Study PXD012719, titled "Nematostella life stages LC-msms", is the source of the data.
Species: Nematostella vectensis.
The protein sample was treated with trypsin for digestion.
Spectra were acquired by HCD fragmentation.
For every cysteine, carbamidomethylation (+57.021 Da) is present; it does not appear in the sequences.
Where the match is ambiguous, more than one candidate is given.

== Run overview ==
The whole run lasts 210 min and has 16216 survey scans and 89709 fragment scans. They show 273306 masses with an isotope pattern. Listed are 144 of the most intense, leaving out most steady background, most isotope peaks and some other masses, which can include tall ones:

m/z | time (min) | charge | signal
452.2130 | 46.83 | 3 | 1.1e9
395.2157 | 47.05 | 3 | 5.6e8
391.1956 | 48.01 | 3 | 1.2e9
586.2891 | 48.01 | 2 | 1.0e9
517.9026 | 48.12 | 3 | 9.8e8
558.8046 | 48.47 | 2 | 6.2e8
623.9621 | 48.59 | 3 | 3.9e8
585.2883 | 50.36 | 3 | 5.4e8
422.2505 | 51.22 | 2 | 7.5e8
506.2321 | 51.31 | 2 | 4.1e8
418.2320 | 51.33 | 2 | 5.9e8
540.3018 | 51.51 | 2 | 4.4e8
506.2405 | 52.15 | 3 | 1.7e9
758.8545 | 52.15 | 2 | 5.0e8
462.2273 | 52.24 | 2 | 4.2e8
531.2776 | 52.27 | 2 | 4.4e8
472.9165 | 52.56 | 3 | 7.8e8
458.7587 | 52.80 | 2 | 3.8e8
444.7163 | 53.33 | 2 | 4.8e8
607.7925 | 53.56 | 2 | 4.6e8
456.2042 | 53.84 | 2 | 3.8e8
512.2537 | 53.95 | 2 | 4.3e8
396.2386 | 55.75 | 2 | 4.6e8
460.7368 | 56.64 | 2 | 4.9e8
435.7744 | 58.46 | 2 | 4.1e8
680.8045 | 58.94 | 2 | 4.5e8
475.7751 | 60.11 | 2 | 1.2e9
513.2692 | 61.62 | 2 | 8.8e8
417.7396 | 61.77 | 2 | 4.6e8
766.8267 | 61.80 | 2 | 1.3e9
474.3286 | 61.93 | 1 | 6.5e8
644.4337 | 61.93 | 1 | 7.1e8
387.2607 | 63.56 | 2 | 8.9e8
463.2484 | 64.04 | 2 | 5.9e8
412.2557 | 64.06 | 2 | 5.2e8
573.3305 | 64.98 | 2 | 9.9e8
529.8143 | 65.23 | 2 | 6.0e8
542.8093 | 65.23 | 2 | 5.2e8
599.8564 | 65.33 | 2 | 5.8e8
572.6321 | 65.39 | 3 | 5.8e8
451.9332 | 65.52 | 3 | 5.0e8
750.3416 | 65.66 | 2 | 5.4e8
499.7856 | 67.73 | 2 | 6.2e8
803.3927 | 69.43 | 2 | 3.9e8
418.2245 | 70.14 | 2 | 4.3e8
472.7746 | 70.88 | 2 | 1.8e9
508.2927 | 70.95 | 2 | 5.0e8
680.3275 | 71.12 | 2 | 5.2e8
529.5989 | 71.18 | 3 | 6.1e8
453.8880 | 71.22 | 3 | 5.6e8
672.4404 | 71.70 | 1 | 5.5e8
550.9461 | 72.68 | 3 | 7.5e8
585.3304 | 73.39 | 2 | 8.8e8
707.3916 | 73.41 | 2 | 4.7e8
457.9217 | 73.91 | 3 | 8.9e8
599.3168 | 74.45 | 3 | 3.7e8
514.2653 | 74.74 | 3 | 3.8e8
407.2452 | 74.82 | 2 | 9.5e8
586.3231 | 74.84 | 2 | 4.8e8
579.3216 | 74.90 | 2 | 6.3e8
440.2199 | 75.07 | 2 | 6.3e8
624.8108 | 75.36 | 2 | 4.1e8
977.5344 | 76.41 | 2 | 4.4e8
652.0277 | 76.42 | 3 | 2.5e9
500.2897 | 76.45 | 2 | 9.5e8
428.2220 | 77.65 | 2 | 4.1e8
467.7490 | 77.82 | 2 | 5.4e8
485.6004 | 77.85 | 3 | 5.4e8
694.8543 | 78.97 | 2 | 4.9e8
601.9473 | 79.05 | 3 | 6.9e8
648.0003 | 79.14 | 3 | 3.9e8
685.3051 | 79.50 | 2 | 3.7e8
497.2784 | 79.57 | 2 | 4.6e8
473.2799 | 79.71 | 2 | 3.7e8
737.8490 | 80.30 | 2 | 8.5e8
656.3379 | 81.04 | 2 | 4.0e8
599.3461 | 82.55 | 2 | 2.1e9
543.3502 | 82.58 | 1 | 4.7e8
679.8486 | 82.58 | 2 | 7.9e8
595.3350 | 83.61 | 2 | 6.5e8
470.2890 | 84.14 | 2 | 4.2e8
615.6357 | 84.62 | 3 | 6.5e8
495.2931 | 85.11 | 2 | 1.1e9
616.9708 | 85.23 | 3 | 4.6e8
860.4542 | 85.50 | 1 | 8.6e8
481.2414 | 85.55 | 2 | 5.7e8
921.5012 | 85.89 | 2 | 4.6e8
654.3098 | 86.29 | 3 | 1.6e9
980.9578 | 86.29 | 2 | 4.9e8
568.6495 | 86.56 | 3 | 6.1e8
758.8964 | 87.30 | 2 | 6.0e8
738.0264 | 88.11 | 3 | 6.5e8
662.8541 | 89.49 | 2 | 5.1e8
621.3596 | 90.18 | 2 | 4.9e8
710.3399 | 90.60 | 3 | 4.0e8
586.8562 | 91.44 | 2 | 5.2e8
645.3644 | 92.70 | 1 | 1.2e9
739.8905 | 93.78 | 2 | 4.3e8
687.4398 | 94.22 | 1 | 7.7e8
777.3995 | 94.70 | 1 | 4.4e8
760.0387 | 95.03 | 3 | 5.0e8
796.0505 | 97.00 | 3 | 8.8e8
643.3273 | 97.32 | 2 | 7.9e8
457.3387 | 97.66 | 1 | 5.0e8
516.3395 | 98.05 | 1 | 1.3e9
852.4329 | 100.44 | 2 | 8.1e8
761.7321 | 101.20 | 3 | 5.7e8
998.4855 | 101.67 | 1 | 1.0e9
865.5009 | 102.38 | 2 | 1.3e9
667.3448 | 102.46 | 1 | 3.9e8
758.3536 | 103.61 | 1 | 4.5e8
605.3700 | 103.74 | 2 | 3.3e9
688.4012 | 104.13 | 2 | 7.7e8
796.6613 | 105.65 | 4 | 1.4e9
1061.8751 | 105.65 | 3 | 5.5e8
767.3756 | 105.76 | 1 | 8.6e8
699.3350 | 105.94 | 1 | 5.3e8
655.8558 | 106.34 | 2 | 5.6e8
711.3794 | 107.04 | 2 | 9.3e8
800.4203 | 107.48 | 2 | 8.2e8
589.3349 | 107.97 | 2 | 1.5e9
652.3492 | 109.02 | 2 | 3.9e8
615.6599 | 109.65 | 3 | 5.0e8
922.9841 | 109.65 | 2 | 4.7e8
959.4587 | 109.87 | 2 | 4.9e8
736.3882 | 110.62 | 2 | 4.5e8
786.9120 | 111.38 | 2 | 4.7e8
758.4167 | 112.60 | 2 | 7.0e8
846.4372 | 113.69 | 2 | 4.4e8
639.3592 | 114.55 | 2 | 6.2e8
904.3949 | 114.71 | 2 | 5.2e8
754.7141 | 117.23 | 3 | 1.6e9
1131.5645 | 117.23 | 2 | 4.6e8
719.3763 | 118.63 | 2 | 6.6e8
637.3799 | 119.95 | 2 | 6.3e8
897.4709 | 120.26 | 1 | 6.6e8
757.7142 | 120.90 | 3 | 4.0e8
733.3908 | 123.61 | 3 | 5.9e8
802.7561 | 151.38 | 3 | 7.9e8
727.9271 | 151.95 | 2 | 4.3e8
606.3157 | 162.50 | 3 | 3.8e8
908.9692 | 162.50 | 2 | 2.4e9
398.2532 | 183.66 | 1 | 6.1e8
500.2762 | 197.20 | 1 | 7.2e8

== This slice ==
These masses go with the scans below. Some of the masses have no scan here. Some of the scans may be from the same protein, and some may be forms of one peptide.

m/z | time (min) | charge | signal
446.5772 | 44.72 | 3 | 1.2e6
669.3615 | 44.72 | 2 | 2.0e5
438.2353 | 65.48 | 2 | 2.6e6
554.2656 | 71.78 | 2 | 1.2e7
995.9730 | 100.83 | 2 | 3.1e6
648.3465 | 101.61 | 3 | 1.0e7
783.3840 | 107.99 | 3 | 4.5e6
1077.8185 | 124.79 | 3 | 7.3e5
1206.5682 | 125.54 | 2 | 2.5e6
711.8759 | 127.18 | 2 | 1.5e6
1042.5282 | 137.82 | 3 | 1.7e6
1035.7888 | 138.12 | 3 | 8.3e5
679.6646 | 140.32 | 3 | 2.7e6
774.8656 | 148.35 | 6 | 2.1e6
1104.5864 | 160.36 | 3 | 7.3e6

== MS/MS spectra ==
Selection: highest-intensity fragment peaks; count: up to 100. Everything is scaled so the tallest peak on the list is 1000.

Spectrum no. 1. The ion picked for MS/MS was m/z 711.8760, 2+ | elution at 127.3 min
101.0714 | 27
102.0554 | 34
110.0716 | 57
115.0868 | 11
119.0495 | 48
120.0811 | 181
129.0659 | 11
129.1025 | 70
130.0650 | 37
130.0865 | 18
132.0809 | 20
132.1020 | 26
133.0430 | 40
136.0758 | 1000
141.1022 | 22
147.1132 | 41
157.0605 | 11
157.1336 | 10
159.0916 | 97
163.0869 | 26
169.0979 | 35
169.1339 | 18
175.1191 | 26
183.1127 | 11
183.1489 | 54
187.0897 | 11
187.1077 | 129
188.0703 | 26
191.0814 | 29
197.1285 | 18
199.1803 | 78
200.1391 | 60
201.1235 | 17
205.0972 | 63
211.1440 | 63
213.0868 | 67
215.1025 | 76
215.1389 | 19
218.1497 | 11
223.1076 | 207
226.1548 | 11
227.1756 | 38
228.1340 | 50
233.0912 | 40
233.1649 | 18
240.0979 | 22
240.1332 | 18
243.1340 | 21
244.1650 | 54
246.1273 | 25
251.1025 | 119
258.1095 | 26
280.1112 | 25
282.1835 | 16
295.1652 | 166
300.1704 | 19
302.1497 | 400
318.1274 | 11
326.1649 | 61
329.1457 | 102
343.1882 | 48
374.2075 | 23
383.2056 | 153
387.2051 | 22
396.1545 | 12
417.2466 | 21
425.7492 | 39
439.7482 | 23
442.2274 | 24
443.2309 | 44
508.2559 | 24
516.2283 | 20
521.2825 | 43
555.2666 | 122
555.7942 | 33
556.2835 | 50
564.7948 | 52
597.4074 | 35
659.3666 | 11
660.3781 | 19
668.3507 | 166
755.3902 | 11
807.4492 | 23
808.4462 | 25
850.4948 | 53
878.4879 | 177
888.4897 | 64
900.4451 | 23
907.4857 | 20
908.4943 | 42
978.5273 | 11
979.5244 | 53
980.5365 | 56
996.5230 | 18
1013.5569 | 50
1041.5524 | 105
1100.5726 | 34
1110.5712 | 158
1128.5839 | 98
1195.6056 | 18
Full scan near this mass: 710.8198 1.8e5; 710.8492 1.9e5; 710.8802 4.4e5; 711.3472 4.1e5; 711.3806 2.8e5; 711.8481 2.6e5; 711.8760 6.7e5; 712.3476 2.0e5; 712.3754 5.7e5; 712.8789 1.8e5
Peak assignments: 132.1020: y1, 136.0758: imm(Y), 159.0916: imm(W), 183.1489: int(LP-CO), 211.1440: int(LP), 213.0868: int(PD), 223.1076: int(YS-CO), 233.0912: int(YS-H2O), 251.1025: int(YS), 295.1652: y2, 326.1649: b2-NH3, 343.1882: b2, 374.2075: int(PLY), 383.2056: b6 2+, 439.7482: b7 2+, 521.2825: b8 2+, 555.2666: b4, 555.7942: b9-H2O 2+, 556.2835: b9-NH3 2+, 564.7948: b9 2+, 668.3507: b5, 755.3902: y6, 850.4948: a7, 878.4879: b7, 1013.5569: a8, 1041.5524: b8, 1110.5712: b9-H2O, 1128.5839: b9
Likeliest peptide: WRPDLPLYSYL
ID confidence: very strong
Not ruled out: n/a
Protein: Tetratricopeptide repeat protein 38 (NEMVEDRAFT_v1g141816, A7T1J3)

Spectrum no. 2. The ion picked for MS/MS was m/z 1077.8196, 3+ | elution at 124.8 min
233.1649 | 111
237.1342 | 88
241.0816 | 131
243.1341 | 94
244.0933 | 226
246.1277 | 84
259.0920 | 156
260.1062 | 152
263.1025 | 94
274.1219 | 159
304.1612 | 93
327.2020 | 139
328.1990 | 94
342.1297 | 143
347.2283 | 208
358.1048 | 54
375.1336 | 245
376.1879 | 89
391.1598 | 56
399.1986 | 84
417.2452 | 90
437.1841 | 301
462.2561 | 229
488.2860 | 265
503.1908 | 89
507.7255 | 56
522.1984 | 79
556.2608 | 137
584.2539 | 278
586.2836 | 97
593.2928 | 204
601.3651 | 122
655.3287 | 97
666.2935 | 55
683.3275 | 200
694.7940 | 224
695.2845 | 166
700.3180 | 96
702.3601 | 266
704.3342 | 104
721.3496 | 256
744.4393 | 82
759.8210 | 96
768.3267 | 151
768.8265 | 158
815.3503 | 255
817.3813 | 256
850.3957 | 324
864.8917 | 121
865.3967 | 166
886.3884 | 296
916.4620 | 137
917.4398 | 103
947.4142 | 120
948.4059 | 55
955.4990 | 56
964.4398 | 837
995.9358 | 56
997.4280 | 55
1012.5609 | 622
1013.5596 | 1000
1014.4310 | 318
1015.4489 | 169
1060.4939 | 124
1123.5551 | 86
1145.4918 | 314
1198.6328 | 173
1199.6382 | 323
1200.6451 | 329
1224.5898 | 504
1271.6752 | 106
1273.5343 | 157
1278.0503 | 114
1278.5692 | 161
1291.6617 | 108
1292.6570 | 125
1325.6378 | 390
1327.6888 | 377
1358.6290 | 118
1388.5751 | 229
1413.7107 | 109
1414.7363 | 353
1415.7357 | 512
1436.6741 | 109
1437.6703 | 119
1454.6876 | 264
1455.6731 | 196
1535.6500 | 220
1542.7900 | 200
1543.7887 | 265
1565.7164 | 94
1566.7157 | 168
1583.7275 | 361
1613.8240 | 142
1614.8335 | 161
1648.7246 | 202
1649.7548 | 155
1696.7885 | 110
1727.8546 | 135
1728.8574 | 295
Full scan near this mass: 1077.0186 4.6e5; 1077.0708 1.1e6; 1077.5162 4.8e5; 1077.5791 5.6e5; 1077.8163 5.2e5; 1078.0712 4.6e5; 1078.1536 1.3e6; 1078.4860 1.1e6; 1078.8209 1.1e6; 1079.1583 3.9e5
Peak assignments: 328.1990: b3, 347.2283: y3, 375.1336: int(MQD), 376.1879: int(DFI), 391.1598: int(QDF), 462.2561: y4, 503.1908: int(QMQD), 507.7255: b9 2+, 522.1984: int(MQDF), 586.2836: b5, 593.2928: y5, 694.7940: b12 2+, 700.3180: b6, 704.3342: y6-NH3, 721.3496: y6, 759.8210: b13-NH3 2+, 768.3267: b13 2+, 768.8265: b13 2+ 13C, 815.3503: b7, 850.3957: y7, 886.3884: b8, 947.4142: y8-NH3, 964.4398: y8, 995.9358: b17-NH3 2+, 997.4280: b9-NH3, 1014.4310: b9, 1060.4939: y9-NH3, 1145.4918: b10, 1224.5898: y10, 1273.5343: b11, 1325.6378: y11, 1388.5751: b12, 1436.6741: y12-H2O, 1437.6703: y12-NH3, 1454.6876: y12, 1535.6500: b13, 1565.7164: y13-H2O, 1566.7157: y13-NH3, 1583.7275: y13, 1648.7246: b14, 1696.7885: y14
Likeliest peptide: KAQEENDAQMQDFIEETFLNEQMDSIK
ID confidence: very strong
Not ruled out: n/a
Protein: Ferritin (NEMVEDRAFT_v1g123261, A7SM22)

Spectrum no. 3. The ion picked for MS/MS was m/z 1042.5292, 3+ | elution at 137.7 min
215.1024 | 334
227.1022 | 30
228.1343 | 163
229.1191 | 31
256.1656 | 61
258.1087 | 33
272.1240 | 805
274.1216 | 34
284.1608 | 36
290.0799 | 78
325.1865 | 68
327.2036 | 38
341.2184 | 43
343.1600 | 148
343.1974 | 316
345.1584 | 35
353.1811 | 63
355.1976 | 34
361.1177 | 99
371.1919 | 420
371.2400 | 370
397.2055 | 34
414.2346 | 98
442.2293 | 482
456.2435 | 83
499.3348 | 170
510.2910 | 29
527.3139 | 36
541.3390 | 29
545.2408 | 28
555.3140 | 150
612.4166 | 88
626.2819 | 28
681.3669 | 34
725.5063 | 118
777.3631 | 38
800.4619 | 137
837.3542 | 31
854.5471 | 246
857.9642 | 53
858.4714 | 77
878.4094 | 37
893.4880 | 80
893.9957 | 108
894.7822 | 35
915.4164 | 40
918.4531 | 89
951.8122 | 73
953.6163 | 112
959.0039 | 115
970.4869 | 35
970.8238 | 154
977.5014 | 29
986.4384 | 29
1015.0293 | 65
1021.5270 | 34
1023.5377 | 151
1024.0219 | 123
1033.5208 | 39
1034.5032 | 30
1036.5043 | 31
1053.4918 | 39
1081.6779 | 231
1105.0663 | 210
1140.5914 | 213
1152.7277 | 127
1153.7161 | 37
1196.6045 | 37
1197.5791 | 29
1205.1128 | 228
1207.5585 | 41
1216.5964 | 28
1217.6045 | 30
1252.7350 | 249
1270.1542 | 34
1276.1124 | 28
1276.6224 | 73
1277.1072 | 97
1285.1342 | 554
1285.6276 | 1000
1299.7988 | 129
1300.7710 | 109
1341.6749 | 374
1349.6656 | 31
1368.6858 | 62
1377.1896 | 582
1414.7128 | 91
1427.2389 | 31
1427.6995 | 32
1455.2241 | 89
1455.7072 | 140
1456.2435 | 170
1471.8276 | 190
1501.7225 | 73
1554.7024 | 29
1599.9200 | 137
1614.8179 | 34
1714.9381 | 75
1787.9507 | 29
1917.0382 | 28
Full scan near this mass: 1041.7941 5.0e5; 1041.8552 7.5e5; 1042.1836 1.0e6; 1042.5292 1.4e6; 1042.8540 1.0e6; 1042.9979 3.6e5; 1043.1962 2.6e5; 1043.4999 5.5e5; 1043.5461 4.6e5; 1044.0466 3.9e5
Peak assignments: 215.1024: b2, 228.1343: int(GVA), 229.1191: int(VE), 256.1656: int(VGV), 272.1240: b3, 274.1216: int(IC), 290.0799: int(CE), 327.2036: int(VGVA), 341.2184: int(GVAI), 343.1974: a4, 345.1584: int(AIC), 353.1811: b4-H2O, 361.1177: int(CEA), 371.1919: b4, 371.2400: y3, 414.2346: a5, 442.2293: b5, 499.3348: y4, 541.3390: y10 2+, 555.3140: b6, 612.4166: y5, 725.5063: y6, 800.4619: y15 2+, 854.5471: y7, 857.9642: y16 2+, 858.4714: y16 2+ 13C, 893.4880: y17 2+, 893.9957: y17 2+ 13C, 915.4164: b9, 953.6163: y8, 970.4869: y27 3+, 970.8238: y27 3+ 13C, 986.4384: b18 2+, 1081.6779: y10, 1105.0663: y20 2+, 1140.5914: y21 2+, 1152.7277: y11, 1196.6045: y22-NH3 2+, 1205.1128: y22 2+, 1276.1124: y23-H2O 2+, 1276.6224: y23-NH3 2+, 1285.1342: y23 2+, 1285.6276: y23 2+ 13C, 1299.7988: y12, 1341.6749: y24 2+, 1368.6858: y25-NH3 2+, 1377.1896: y25 2+, 1455.2241: y27 2+, 1471.8276: y14, 1599.9200: y15, 1714.9381: y16
Likeliest peptide: DVGVAICEAFEM[+15.9949]ADKGDFAGAVELLKPVR isolated at M+2
ID confidence: very strong
Not ruled out: n/a
Protein: Tetratricopeptide repeat protein 38 (NEMVEDRAFT_v1g141816, A7T1J3)

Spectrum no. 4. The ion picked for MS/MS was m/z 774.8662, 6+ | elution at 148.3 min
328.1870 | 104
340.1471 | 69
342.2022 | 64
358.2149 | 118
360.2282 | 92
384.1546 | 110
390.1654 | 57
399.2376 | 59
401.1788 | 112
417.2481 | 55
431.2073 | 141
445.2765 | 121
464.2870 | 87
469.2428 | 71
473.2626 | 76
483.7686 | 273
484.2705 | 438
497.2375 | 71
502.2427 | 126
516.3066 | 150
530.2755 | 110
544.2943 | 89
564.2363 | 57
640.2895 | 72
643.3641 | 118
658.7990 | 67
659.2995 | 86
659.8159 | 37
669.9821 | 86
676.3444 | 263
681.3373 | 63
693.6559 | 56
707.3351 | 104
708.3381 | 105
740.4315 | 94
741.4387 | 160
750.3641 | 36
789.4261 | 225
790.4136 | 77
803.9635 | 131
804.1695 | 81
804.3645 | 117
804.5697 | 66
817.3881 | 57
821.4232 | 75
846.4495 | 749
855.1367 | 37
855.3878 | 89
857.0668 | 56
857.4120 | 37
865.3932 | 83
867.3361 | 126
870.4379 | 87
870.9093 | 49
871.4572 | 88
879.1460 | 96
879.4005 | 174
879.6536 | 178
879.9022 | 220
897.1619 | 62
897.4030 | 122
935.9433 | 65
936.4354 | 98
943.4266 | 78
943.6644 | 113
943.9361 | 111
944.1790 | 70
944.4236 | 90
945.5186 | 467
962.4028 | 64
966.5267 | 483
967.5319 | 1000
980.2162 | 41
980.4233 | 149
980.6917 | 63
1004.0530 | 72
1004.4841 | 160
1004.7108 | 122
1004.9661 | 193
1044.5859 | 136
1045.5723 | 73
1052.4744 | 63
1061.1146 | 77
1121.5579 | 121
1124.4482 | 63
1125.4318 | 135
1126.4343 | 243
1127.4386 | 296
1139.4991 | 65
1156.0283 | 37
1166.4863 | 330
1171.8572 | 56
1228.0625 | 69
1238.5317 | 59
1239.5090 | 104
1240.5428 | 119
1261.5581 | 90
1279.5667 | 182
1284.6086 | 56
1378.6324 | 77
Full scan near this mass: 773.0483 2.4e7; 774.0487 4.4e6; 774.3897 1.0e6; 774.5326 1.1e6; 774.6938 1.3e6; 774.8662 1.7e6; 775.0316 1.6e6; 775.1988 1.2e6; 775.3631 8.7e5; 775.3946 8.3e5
Peak assignments: 401.1788: b3, 669.9821: y17 3+, 693.6559: y18 3+, 750.3641: y6, 865.3932: y7, 870.4379: y15 2+, 871.4572: b7, 935.9433: y16 2+, 1004.4841: y17 2+, 1121.5579: y10, 1139.4991: y29 3+, 1171.8572: y30 3+, 1228.0625: y21 2+, 1284.6086: y22 2+
Likeliest peptide: WVDLLPFWAPHVDDHNMIFNDAHMLMCTLGAKDEEMTLK isolated at M+3
ID confidence: moderate
Not ruled out: WVDLLPFWAPHVDDHN[+0.9840]MIFNDAHMLMCTLGAKDEEMTLK isolated at M+2 (very weak)
Protein: Tetratricopeptide repeat protein 38 (NEMVEDRAFT_v1g157950, A7RFK6), if the peptide is right

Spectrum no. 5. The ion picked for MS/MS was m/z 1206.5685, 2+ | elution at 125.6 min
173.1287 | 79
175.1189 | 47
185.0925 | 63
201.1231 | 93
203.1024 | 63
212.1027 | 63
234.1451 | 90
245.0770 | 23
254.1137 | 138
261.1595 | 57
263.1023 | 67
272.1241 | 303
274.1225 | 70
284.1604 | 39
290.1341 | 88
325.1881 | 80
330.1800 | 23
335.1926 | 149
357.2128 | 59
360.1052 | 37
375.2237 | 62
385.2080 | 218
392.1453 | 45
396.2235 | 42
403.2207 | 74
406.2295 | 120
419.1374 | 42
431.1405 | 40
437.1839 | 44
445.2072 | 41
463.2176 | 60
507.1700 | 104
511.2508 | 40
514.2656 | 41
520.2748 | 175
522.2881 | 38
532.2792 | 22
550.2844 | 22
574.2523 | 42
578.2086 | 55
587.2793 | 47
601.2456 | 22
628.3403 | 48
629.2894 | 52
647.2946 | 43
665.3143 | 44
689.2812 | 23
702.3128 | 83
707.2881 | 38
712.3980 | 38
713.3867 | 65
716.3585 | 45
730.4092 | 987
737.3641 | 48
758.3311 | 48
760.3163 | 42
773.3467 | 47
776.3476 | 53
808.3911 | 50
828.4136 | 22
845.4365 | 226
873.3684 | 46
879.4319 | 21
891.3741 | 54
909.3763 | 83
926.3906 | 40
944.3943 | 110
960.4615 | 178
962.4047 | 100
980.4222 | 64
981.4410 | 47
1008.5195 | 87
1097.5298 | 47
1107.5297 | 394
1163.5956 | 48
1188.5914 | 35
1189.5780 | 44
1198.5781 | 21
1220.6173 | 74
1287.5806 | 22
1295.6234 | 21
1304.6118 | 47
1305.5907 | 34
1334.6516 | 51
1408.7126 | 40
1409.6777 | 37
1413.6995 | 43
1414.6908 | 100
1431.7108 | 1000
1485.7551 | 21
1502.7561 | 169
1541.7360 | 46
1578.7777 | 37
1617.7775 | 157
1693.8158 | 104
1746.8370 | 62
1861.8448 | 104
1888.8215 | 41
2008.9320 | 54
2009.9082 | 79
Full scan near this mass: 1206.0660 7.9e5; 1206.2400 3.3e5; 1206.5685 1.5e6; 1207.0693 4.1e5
Peak assignments: nothing assigned
Likeliest peptide: no confident match

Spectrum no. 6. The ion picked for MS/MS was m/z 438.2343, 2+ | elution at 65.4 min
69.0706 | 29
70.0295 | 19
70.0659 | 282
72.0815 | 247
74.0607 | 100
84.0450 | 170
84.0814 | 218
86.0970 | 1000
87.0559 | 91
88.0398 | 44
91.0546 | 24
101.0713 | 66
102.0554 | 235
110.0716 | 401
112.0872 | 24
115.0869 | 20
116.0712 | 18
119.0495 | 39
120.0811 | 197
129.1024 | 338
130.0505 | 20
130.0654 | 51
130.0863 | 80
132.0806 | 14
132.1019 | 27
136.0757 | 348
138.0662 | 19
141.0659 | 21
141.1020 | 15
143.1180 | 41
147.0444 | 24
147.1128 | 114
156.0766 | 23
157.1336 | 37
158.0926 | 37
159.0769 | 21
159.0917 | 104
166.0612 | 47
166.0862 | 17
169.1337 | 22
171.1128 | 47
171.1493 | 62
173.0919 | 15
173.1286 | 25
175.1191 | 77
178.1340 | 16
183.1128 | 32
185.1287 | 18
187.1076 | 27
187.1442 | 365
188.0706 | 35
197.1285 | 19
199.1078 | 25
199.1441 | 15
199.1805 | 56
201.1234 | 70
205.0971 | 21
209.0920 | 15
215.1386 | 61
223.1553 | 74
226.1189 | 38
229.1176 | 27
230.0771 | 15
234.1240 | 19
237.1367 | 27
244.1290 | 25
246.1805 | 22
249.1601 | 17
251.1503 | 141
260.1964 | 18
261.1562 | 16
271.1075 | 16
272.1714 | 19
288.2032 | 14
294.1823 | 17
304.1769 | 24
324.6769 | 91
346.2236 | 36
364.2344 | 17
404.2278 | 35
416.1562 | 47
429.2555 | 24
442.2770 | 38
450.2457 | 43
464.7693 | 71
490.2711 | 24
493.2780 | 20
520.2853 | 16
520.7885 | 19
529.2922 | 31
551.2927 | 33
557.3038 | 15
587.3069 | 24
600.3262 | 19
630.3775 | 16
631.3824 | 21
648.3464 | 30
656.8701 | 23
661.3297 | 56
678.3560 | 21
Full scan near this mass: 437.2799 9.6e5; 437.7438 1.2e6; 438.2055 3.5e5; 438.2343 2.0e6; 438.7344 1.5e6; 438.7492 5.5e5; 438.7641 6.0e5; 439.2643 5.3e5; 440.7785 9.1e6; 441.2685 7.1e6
Peak assignments: nothing assigned
Likeliest peptide: none found

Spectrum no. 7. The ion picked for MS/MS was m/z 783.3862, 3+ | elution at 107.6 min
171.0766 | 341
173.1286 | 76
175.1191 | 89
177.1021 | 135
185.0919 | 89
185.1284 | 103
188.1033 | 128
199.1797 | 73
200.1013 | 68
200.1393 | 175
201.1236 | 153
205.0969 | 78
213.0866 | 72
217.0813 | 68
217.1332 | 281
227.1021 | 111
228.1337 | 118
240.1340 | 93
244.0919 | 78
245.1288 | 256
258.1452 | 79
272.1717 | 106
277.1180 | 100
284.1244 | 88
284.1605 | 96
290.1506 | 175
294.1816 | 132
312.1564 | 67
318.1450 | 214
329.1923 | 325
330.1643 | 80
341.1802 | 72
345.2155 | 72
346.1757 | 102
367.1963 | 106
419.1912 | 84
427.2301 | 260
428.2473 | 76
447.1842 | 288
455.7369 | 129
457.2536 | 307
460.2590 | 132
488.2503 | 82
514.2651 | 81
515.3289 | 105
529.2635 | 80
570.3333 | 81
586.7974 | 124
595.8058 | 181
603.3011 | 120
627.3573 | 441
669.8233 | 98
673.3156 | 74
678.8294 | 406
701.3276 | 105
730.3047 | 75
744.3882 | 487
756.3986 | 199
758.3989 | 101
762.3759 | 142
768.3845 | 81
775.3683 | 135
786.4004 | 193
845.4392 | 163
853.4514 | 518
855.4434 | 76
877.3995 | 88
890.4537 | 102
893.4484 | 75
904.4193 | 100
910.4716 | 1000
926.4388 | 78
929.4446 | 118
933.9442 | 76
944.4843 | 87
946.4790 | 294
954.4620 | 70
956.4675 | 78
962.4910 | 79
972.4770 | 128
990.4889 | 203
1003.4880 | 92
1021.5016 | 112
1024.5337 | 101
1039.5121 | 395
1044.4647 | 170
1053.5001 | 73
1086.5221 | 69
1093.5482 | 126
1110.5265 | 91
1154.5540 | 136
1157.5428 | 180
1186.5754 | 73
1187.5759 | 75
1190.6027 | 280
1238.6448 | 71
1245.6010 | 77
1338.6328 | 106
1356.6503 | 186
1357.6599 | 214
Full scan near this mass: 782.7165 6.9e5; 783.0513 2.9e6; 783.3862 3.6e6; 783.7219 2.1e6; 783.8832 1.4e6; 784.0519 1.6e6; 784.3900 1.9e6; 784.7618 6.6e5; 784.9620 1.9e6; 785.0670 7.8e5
Peak assignments: 201.1236: a2, 428.2473: b4, 586.7974: y11-H2O 2+, 595.8058: y11 2+, 701.3276: b12 2+, 744.3882: y7, 845.4392: y8, 929.4446: y9-NH3, 946.4790: y9, 1044.4647: b9, 1093.5482: y10, 1157.5428: b10, 1190.6027: y11
Likeliest peptide: DLKAWEDEGLPFTTPSNEAVK isolated at M+1
ID confidence: strong
Not ruled out: n/a
Protein: Tetratricopeptide repeat protein 38 (NEMVEDRAFT_v1g157950, A7RFK6)

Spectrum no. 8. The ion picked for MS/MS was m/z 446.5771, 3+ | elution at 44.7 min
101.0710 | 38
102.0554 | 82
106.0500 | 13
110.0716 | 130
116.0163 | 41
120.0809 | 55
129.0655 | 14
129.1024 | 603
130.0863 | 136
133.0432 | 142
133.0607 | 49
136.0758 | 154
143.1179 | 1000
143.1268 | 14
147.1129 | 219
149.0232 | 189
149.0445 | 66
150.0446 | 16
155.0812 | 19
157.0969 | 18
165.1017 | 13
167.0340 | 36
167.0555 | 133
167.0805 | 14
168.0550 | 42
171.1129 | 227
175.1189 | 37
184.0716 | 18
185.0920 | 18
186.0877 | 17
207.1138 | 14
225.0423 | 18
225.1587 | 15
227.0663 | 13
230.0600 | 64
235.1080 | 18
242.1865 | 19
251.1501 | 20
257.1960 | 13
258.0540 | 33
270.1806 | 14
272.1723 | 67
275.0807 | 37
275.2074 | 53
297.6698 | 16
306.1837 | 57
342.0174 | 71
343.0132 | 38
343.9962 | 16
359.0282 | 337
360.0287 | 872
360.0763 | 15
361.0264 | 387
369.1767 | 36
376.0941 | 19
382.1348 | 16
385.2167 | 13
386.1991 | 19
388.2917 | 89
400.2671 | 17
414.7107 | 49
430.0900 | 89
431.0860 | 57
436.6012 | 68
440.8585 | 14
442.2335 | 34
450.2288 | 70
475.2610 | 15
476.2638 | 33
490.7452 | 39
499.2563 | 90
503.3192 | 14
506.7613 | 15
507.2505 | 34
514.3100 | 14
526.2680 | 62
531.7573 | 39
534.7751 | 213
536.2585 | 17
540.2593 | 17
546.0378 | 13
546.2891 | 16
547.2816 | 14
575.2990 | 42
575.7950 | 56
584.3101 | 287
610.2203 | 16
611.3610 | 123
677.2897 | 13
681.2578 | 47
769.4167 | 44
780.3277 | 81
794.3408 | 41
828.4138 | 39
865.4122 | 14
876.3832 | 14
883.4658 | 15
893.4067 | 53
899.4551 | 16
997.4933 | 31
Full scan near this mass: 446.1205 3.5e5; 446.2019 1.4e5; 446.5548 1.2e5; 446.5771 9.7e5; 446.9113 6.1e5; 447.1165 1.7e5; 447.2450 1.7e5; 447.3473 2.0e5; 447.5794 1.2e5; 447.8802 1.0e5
Peak assignments: 102.0554: imm(E), 110.0716: imm(H), 129.1024: y1-H2O, 130.0863: y1-NH3, 143.1179: a2, 147.1129: y1, 171.1129: b2, 242.1865: a3, 270.1806: b3, 490.7452: y9-NH3 2+, 499.2563: y9 2+, 534.7751: y10 2+, 575.2990: y11-H2O 2+, 575.7950: y11-NH3 2+
Likeliest peptide: LGVAEGGHIDKNK
ID confidence: strong
Not ruled out: n/a
Protein: Integrin-alpha FG-GAP repeat-containing protein 2 (NEMVEDRAFT_v1g191884, A7SNY4)

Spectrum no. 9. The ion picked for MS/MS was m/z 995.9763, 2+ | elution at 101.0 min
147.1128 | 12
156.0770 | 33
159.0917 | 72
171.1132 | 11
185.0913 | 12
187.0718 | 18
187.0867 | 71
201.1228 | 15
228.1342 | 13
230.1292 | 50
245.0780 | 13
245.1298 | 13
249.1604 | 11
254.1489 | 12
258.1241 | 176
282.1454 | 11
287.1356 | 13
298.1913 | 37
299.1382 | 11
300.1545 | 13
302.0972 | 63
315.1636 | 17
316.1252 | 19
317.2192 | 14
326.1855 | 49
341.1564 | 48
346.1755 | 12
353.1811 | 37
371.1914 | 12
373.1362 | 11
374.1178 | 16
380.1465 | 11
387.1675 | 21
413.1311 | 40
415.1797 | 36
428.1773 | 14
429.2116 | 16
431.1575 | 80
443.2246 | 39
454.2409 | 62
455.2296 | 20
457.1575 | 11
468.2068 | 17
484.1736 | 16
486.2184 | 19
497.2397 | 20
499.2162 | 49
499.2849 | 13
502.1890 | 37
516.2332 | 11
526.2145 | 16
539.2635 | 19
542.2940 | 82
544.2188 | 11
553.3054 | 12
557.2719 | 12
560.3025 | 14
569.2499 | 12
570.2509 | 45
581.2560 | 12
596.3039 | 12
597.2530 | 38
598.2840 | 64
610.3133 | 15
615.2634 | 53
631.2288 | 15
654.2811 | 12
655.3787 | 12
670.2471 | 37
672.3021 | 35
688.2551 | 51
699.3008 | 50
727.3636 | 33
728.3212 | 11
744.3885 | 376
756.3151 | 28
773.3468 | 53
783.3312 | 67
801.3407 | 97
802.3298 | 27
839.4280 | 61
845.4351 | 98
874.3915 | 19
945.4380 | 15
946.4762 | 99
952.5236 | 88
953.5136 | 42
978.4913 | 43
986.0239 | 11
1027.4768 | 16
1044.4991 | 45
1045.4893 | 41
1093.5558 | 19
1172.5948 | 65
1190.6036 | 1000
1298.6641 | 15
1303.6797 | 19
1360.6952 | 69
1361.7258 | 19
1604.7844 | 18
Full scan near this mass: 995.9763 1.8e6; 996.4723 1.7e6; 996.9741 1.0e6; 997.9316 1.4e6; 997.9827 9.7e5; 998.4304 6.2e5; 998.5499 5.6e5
Peak assignments: 147.1128: y1, 159.0917: imm(W), 171.1132: int(GL), 185.0913: int(PS), 187.0718: int(EG), 230.1292: a2, 245.0780: int(ED), 245.1298: int(PF), 258.1241: b2, 282.1454: int(EGL-H2O), 300.1545: int(EGL), 302.0972: int(DEG), 317.2192: y3, 346.1755: int(PFT), 374.1178: int(EDE), 387.1675: b3, 415.1797: int(DEGL), 428.1773: int(PSNE), 431.1575: int(WED), 484.1736: b4-H2O, 499.2162: int(PSNEA), 502.1890: b4, 542.2940: y5-H2O, 560.3025: y5, 598.2840: int(PSNEAV), 631.2288: b5, 670.2471: b6-H2O, 688.2551: b6, 727.3636: y7-NH3, 744.3885: y7, 773.3468: a7, 783.3312: b7-H2O, 801.3407: b7, 845.4351: y8, 946.4762: y9, 1093.5558: y10, 1172.5948: y11-H2O, 1190.6036: y11, 1303.6797: y12, 1360.6952: y13, 1604.7844: y15
Likeliest peptide: AWEDEGLPFTTPSNEAVK
ID confidence: very strong
Not ruled out: n/a
Protein: Tetratricopeptide repeat protein 38 (NEMVEDRAFT_v1g157950, A7RFK6)

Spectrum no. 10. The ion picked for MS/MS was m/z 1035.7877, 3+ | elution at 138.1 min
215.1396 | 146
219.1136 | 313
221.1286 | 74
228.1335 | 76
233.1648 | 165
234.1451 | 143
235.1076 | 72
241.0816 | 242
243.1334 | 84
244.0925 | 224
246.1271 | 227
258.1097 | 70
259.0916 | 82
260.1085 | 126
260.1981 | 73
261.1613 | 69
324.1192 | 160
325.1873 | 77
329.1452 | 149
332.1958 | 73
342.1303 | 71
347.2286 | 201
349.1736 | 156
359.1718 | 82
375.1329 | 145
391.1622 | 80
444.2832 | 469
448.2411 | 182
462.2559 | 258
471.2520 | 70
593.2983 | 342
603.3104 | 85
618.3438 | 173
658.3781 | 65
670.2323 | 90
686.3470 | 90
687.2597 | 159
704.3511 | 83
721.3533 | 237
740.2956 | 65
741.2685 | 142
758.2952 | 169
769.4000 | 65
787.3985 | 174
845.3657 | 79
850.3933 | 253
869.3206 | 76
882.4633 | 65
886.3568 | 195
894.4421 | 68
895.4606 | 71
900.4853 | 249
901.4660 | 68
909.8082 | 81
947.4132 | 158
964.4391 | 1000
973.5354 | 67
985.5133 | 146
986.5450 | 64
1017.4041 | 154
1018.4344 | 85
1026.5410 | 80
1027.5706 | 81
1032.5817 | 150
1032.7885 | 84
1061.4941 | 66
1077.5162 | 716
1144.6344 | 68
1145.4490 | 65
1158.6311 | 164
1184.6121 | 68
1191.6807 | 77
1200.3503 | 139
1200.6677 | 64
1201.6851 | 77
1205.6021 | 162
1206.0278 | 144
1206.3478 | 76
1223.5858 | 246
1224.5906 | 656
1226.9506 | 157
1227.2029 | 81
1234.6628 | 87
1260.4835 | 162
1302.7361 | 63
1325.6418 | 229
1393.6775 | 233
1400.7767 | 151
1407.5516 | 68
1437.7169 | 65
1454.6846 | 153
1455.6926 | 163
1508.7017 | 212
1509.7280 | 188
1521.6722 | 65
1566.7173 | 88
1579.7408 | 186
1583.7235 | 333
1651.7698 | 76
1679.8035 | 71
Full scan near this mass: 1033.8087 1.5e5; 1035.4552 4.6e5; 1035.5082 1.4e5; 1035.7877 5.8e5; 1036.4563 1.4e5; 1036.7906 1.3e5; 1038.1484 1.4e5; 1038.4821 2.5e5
Peak assignments: 215.1396: int(IE-CO), 228.1335: int(LN), 233.1648: int(FI-CO), 241.0816: int(EE-H2O), 243.1334: int(IE), 244.0925: int(EN), 258.1097: int(QE), 259.0916: int(EE), 260.1085: int(QM), 260.1981: y2, 261.1613: int(FI), 329.1452: b3, 347.2286: y3, 375.1329: int(MQD), 391.1622: int(QDF), 462.2559: y4, 593.2983: y5, 670.2323: b6-NH3, 687.2597: b6, 721.3533: y6, 740.2956: b7-H2O, 741.2685: b7-NH3, 758.2952: b7, 850.3933: y7, 869.3206: b8-NH3, 886.3568: b8, 947.4132: y8-NH3, 964.4391: y8, 1017.4041: b9, 1077.5162: y9, 1145.4490: b10, 1224.5906: y10, 1260.4835: b11, 1325.6418: y11, 1407.5516: b12, 1454.6846: y12, 1455.6926: y12 13C, 1566.7173: y13-NH3, 1583.7235: y13, 1679.8035: y14-NH3
Likeliest peptide: AQEENDAQMQDFIEETFLNEQMDSIK isolated at M+2
ID confidence: very strong
Not ruled out: n/a
Protein: Ferritin (NEMVEDRAFT_v1g123261, A7SM22)

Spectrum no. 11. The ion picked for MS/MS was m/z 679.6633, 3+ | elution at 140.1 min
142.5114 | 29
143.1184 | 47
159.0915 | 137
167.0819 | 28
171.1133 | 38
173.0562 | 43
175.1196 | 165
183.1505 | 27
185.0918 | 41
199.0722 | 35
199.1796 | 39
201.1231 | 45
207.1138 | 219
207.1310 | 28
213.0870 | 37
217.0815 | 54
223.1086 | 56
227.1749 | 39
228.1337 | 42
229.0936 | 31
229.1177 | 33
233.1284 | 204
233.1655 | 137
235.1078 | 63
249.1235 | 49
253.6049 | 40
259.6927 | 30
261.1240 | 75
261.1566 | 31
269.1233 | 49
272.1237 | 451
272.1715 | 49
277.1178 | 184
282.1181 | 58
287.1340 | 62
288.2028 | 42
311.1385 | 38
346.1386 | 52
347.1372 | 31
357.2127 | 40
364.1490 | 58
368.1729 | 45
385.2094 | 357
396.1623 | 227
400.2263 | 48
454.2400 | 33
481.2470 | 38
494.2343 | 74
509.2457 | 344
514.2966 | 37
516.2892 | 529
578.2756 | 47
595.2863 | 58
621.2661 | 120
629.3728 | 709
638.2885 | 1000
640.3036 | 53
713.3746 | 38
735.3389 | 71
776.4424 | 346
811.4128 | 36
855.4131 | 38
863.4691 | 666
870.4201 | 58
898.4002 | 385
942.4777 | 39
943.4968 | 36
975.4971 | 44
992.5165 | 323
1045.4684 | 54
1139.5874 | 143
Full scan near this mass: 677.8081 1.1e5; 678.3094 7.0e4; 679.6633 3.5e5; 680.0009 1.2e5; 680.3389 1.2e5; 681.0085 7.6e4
Peak assignments: 175.1196: y1, 199.0722: int(ES-H2O), 207.1138: int(SF-CO), 217.0815: int(ES), 228.1337: int(NL), 229.0936: int(NN), 233.1284: int(PY-CO), 235.1078: int(SF), 249.1235: int(FE-CO), 261.1240: int(PY), 277.1178: int(FE), 282.1181: b2, 288.2028: y2, 311.1385: b5-NH3 2+, 346.1386: int(FES-H2O), 364.1490: int(FES), 368.1729: b6 2+, 396.1623: b3, 494.2343: int(HNLE), 509.2457: b4, 516.2892: y4, 621.2661: b5-NH3, 629.3728: y5, 638.2885: b5, 735.3389: b6, 776.4424: y6, 863.4691: y7, 898.4002: b7, 975.4971: y8-NH3, 992.5165: y8, 1045.4684: b8, 1139.5874: y9
Likeliest peptide: [+43.0058]-THNLEPYFESFINNLR
ID confidence: strong
Not ruled out: n/a
Protein: Keratin, type II cytoskeletal 1 (KRT1, P04264, Homo sapiens) (or a close relative), a common contaminant

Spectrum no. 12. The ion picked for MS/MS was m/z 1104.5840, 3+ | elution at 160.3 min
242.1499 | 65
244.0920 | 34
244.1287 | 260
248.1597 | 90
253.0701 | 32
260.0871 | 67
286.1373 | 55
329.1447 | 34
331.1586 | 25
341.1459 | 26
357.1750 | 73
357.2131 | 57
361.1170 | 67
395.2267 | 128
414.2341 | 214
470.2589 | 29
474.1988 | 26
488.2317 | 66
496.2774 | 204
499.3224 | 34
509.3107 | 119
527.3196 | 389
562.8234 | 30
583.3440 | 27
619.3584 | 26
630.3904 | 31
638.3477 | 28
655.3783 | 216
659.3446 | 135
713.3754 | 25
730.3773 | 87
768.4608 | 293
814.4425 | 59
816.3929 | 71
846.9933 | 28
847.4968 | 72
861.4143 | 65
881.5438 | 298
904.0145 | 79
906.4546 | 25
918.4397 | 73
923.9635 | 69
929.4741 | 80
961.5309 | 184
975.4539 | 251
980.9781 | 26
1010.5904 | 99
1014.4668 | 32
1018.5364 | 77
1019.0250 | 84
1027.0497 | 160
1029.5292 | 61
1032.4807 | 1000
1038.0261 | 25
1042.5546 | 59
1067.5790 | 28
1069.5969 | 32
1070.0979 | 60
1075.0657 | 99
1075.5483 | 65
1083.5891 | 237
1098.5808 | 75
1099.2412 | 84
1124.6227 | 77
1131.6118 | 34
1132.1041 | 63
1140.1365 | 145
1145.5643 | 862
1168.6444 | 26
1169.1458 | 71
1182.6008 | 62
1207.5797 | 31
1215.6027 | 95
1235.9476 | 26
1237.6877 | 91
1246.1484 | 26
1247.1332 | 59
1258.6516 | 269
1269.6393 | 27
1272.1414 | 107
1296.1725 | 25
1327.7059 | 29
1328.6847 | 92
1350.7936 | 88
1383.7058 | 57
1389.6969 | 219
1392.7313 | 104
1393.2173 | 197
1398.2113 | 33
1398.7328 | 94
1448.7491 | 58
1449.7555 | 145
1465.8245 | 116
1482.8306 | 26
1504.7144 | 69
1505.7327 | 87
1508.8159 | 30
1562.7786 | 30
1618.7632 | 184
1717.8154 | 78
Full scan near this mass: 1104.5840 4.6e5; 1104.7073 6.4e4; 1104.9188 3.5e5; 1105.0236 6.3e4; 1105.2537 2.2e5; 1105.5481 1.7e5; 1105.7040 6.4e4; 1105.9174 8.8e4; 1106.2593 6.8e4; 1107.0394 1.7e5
Peak assignments: nothing assigned
Likeliest peptide: unidentified

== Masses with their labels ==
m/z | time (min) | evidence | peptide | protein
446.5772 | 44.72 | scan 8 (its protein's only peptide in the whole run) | LGVAEGGHIDKNK | Integrin-alpha FG-GAP repeat-containing protein 2 (A7SNY4) (rests on one peptide)
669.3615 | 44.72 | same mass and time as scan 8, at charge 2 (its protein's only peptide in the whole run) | LGVAEGGHIDKNK | Integrin-alpha FG-GAP repeat-containing protein 2 (A7SNY4) (rests on one peptide)
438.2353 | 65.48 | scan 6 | unassigned | -
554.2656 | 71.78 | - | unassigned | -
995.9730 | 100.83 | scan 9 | AWEDEGLPFTTPSNEAVK | Tetratricopeptide repeat protein 38 (A7RFK6)
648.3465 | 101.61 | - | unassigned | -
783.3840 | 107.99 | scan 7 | DLKAWEDEGLPFTTPSNEAVK isolated at M+1 | Tetratricopeptide repeat protein 38 (A7RFK6)
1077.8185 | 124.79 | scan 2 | KAQEENDAQMQDFIEETFLNEQMDSIK | Ferritin (A7SM22)
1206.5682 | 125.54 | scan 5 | unassigned | -
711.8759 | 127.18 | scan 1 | WRPDLPLYSYL | Tetratricopeptide repeat protein 38 (A7T1J3)
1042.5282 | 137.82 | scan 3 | DVGVAICEAFEM[+15.9949]ADKGDFAGAVELLKPVR isolated at M+2 | Tetratricopeptide repeat protein 38 (A7T1J3)
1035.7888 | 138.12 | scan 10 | AQEENDAQMQDFIEETFLNEQMDSIK isolated at M+2 | Ferritin (A7SM22)
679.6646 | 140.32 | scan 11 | [+43.0058]-THNLEPYFESFINNLR | KRT1 of Homo sapiens (or a close relative), a contaminant
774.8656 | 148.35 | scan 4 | WVDLLPFWAPHVDDHNMIFNDAHMLMCTLGAKDEEMTLK isolated at M+3 (uncertain) | Tetratricopeptide repeat protein 38 (A7RFK6), if the peptide is right
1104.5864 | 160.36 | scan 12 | unassigned | -

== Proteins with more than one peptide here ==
- Scans 1 and 3: 2 peptides of Tetratricopeptide repeat protein 38 (NEMVEDRAFT_v1g141816, A7T1J3). These scans cover residues 135-145 and 335-363 of its 382 residues.
- Scans 2 and 10: 2 peptides of Ferritin (NEMVEDRAFT_v1g123261, A7SM22). These scans cover residues 108-134 of its 162 residues.
- Scans 7 and 9: 2 peptides of Tetratricopeptide repeat protein 38 (NEMVEDRAFT_v1g157950, A7RFK6). These scans cover residues 10-30 of its 463 residues. Scan 4 may belong here too.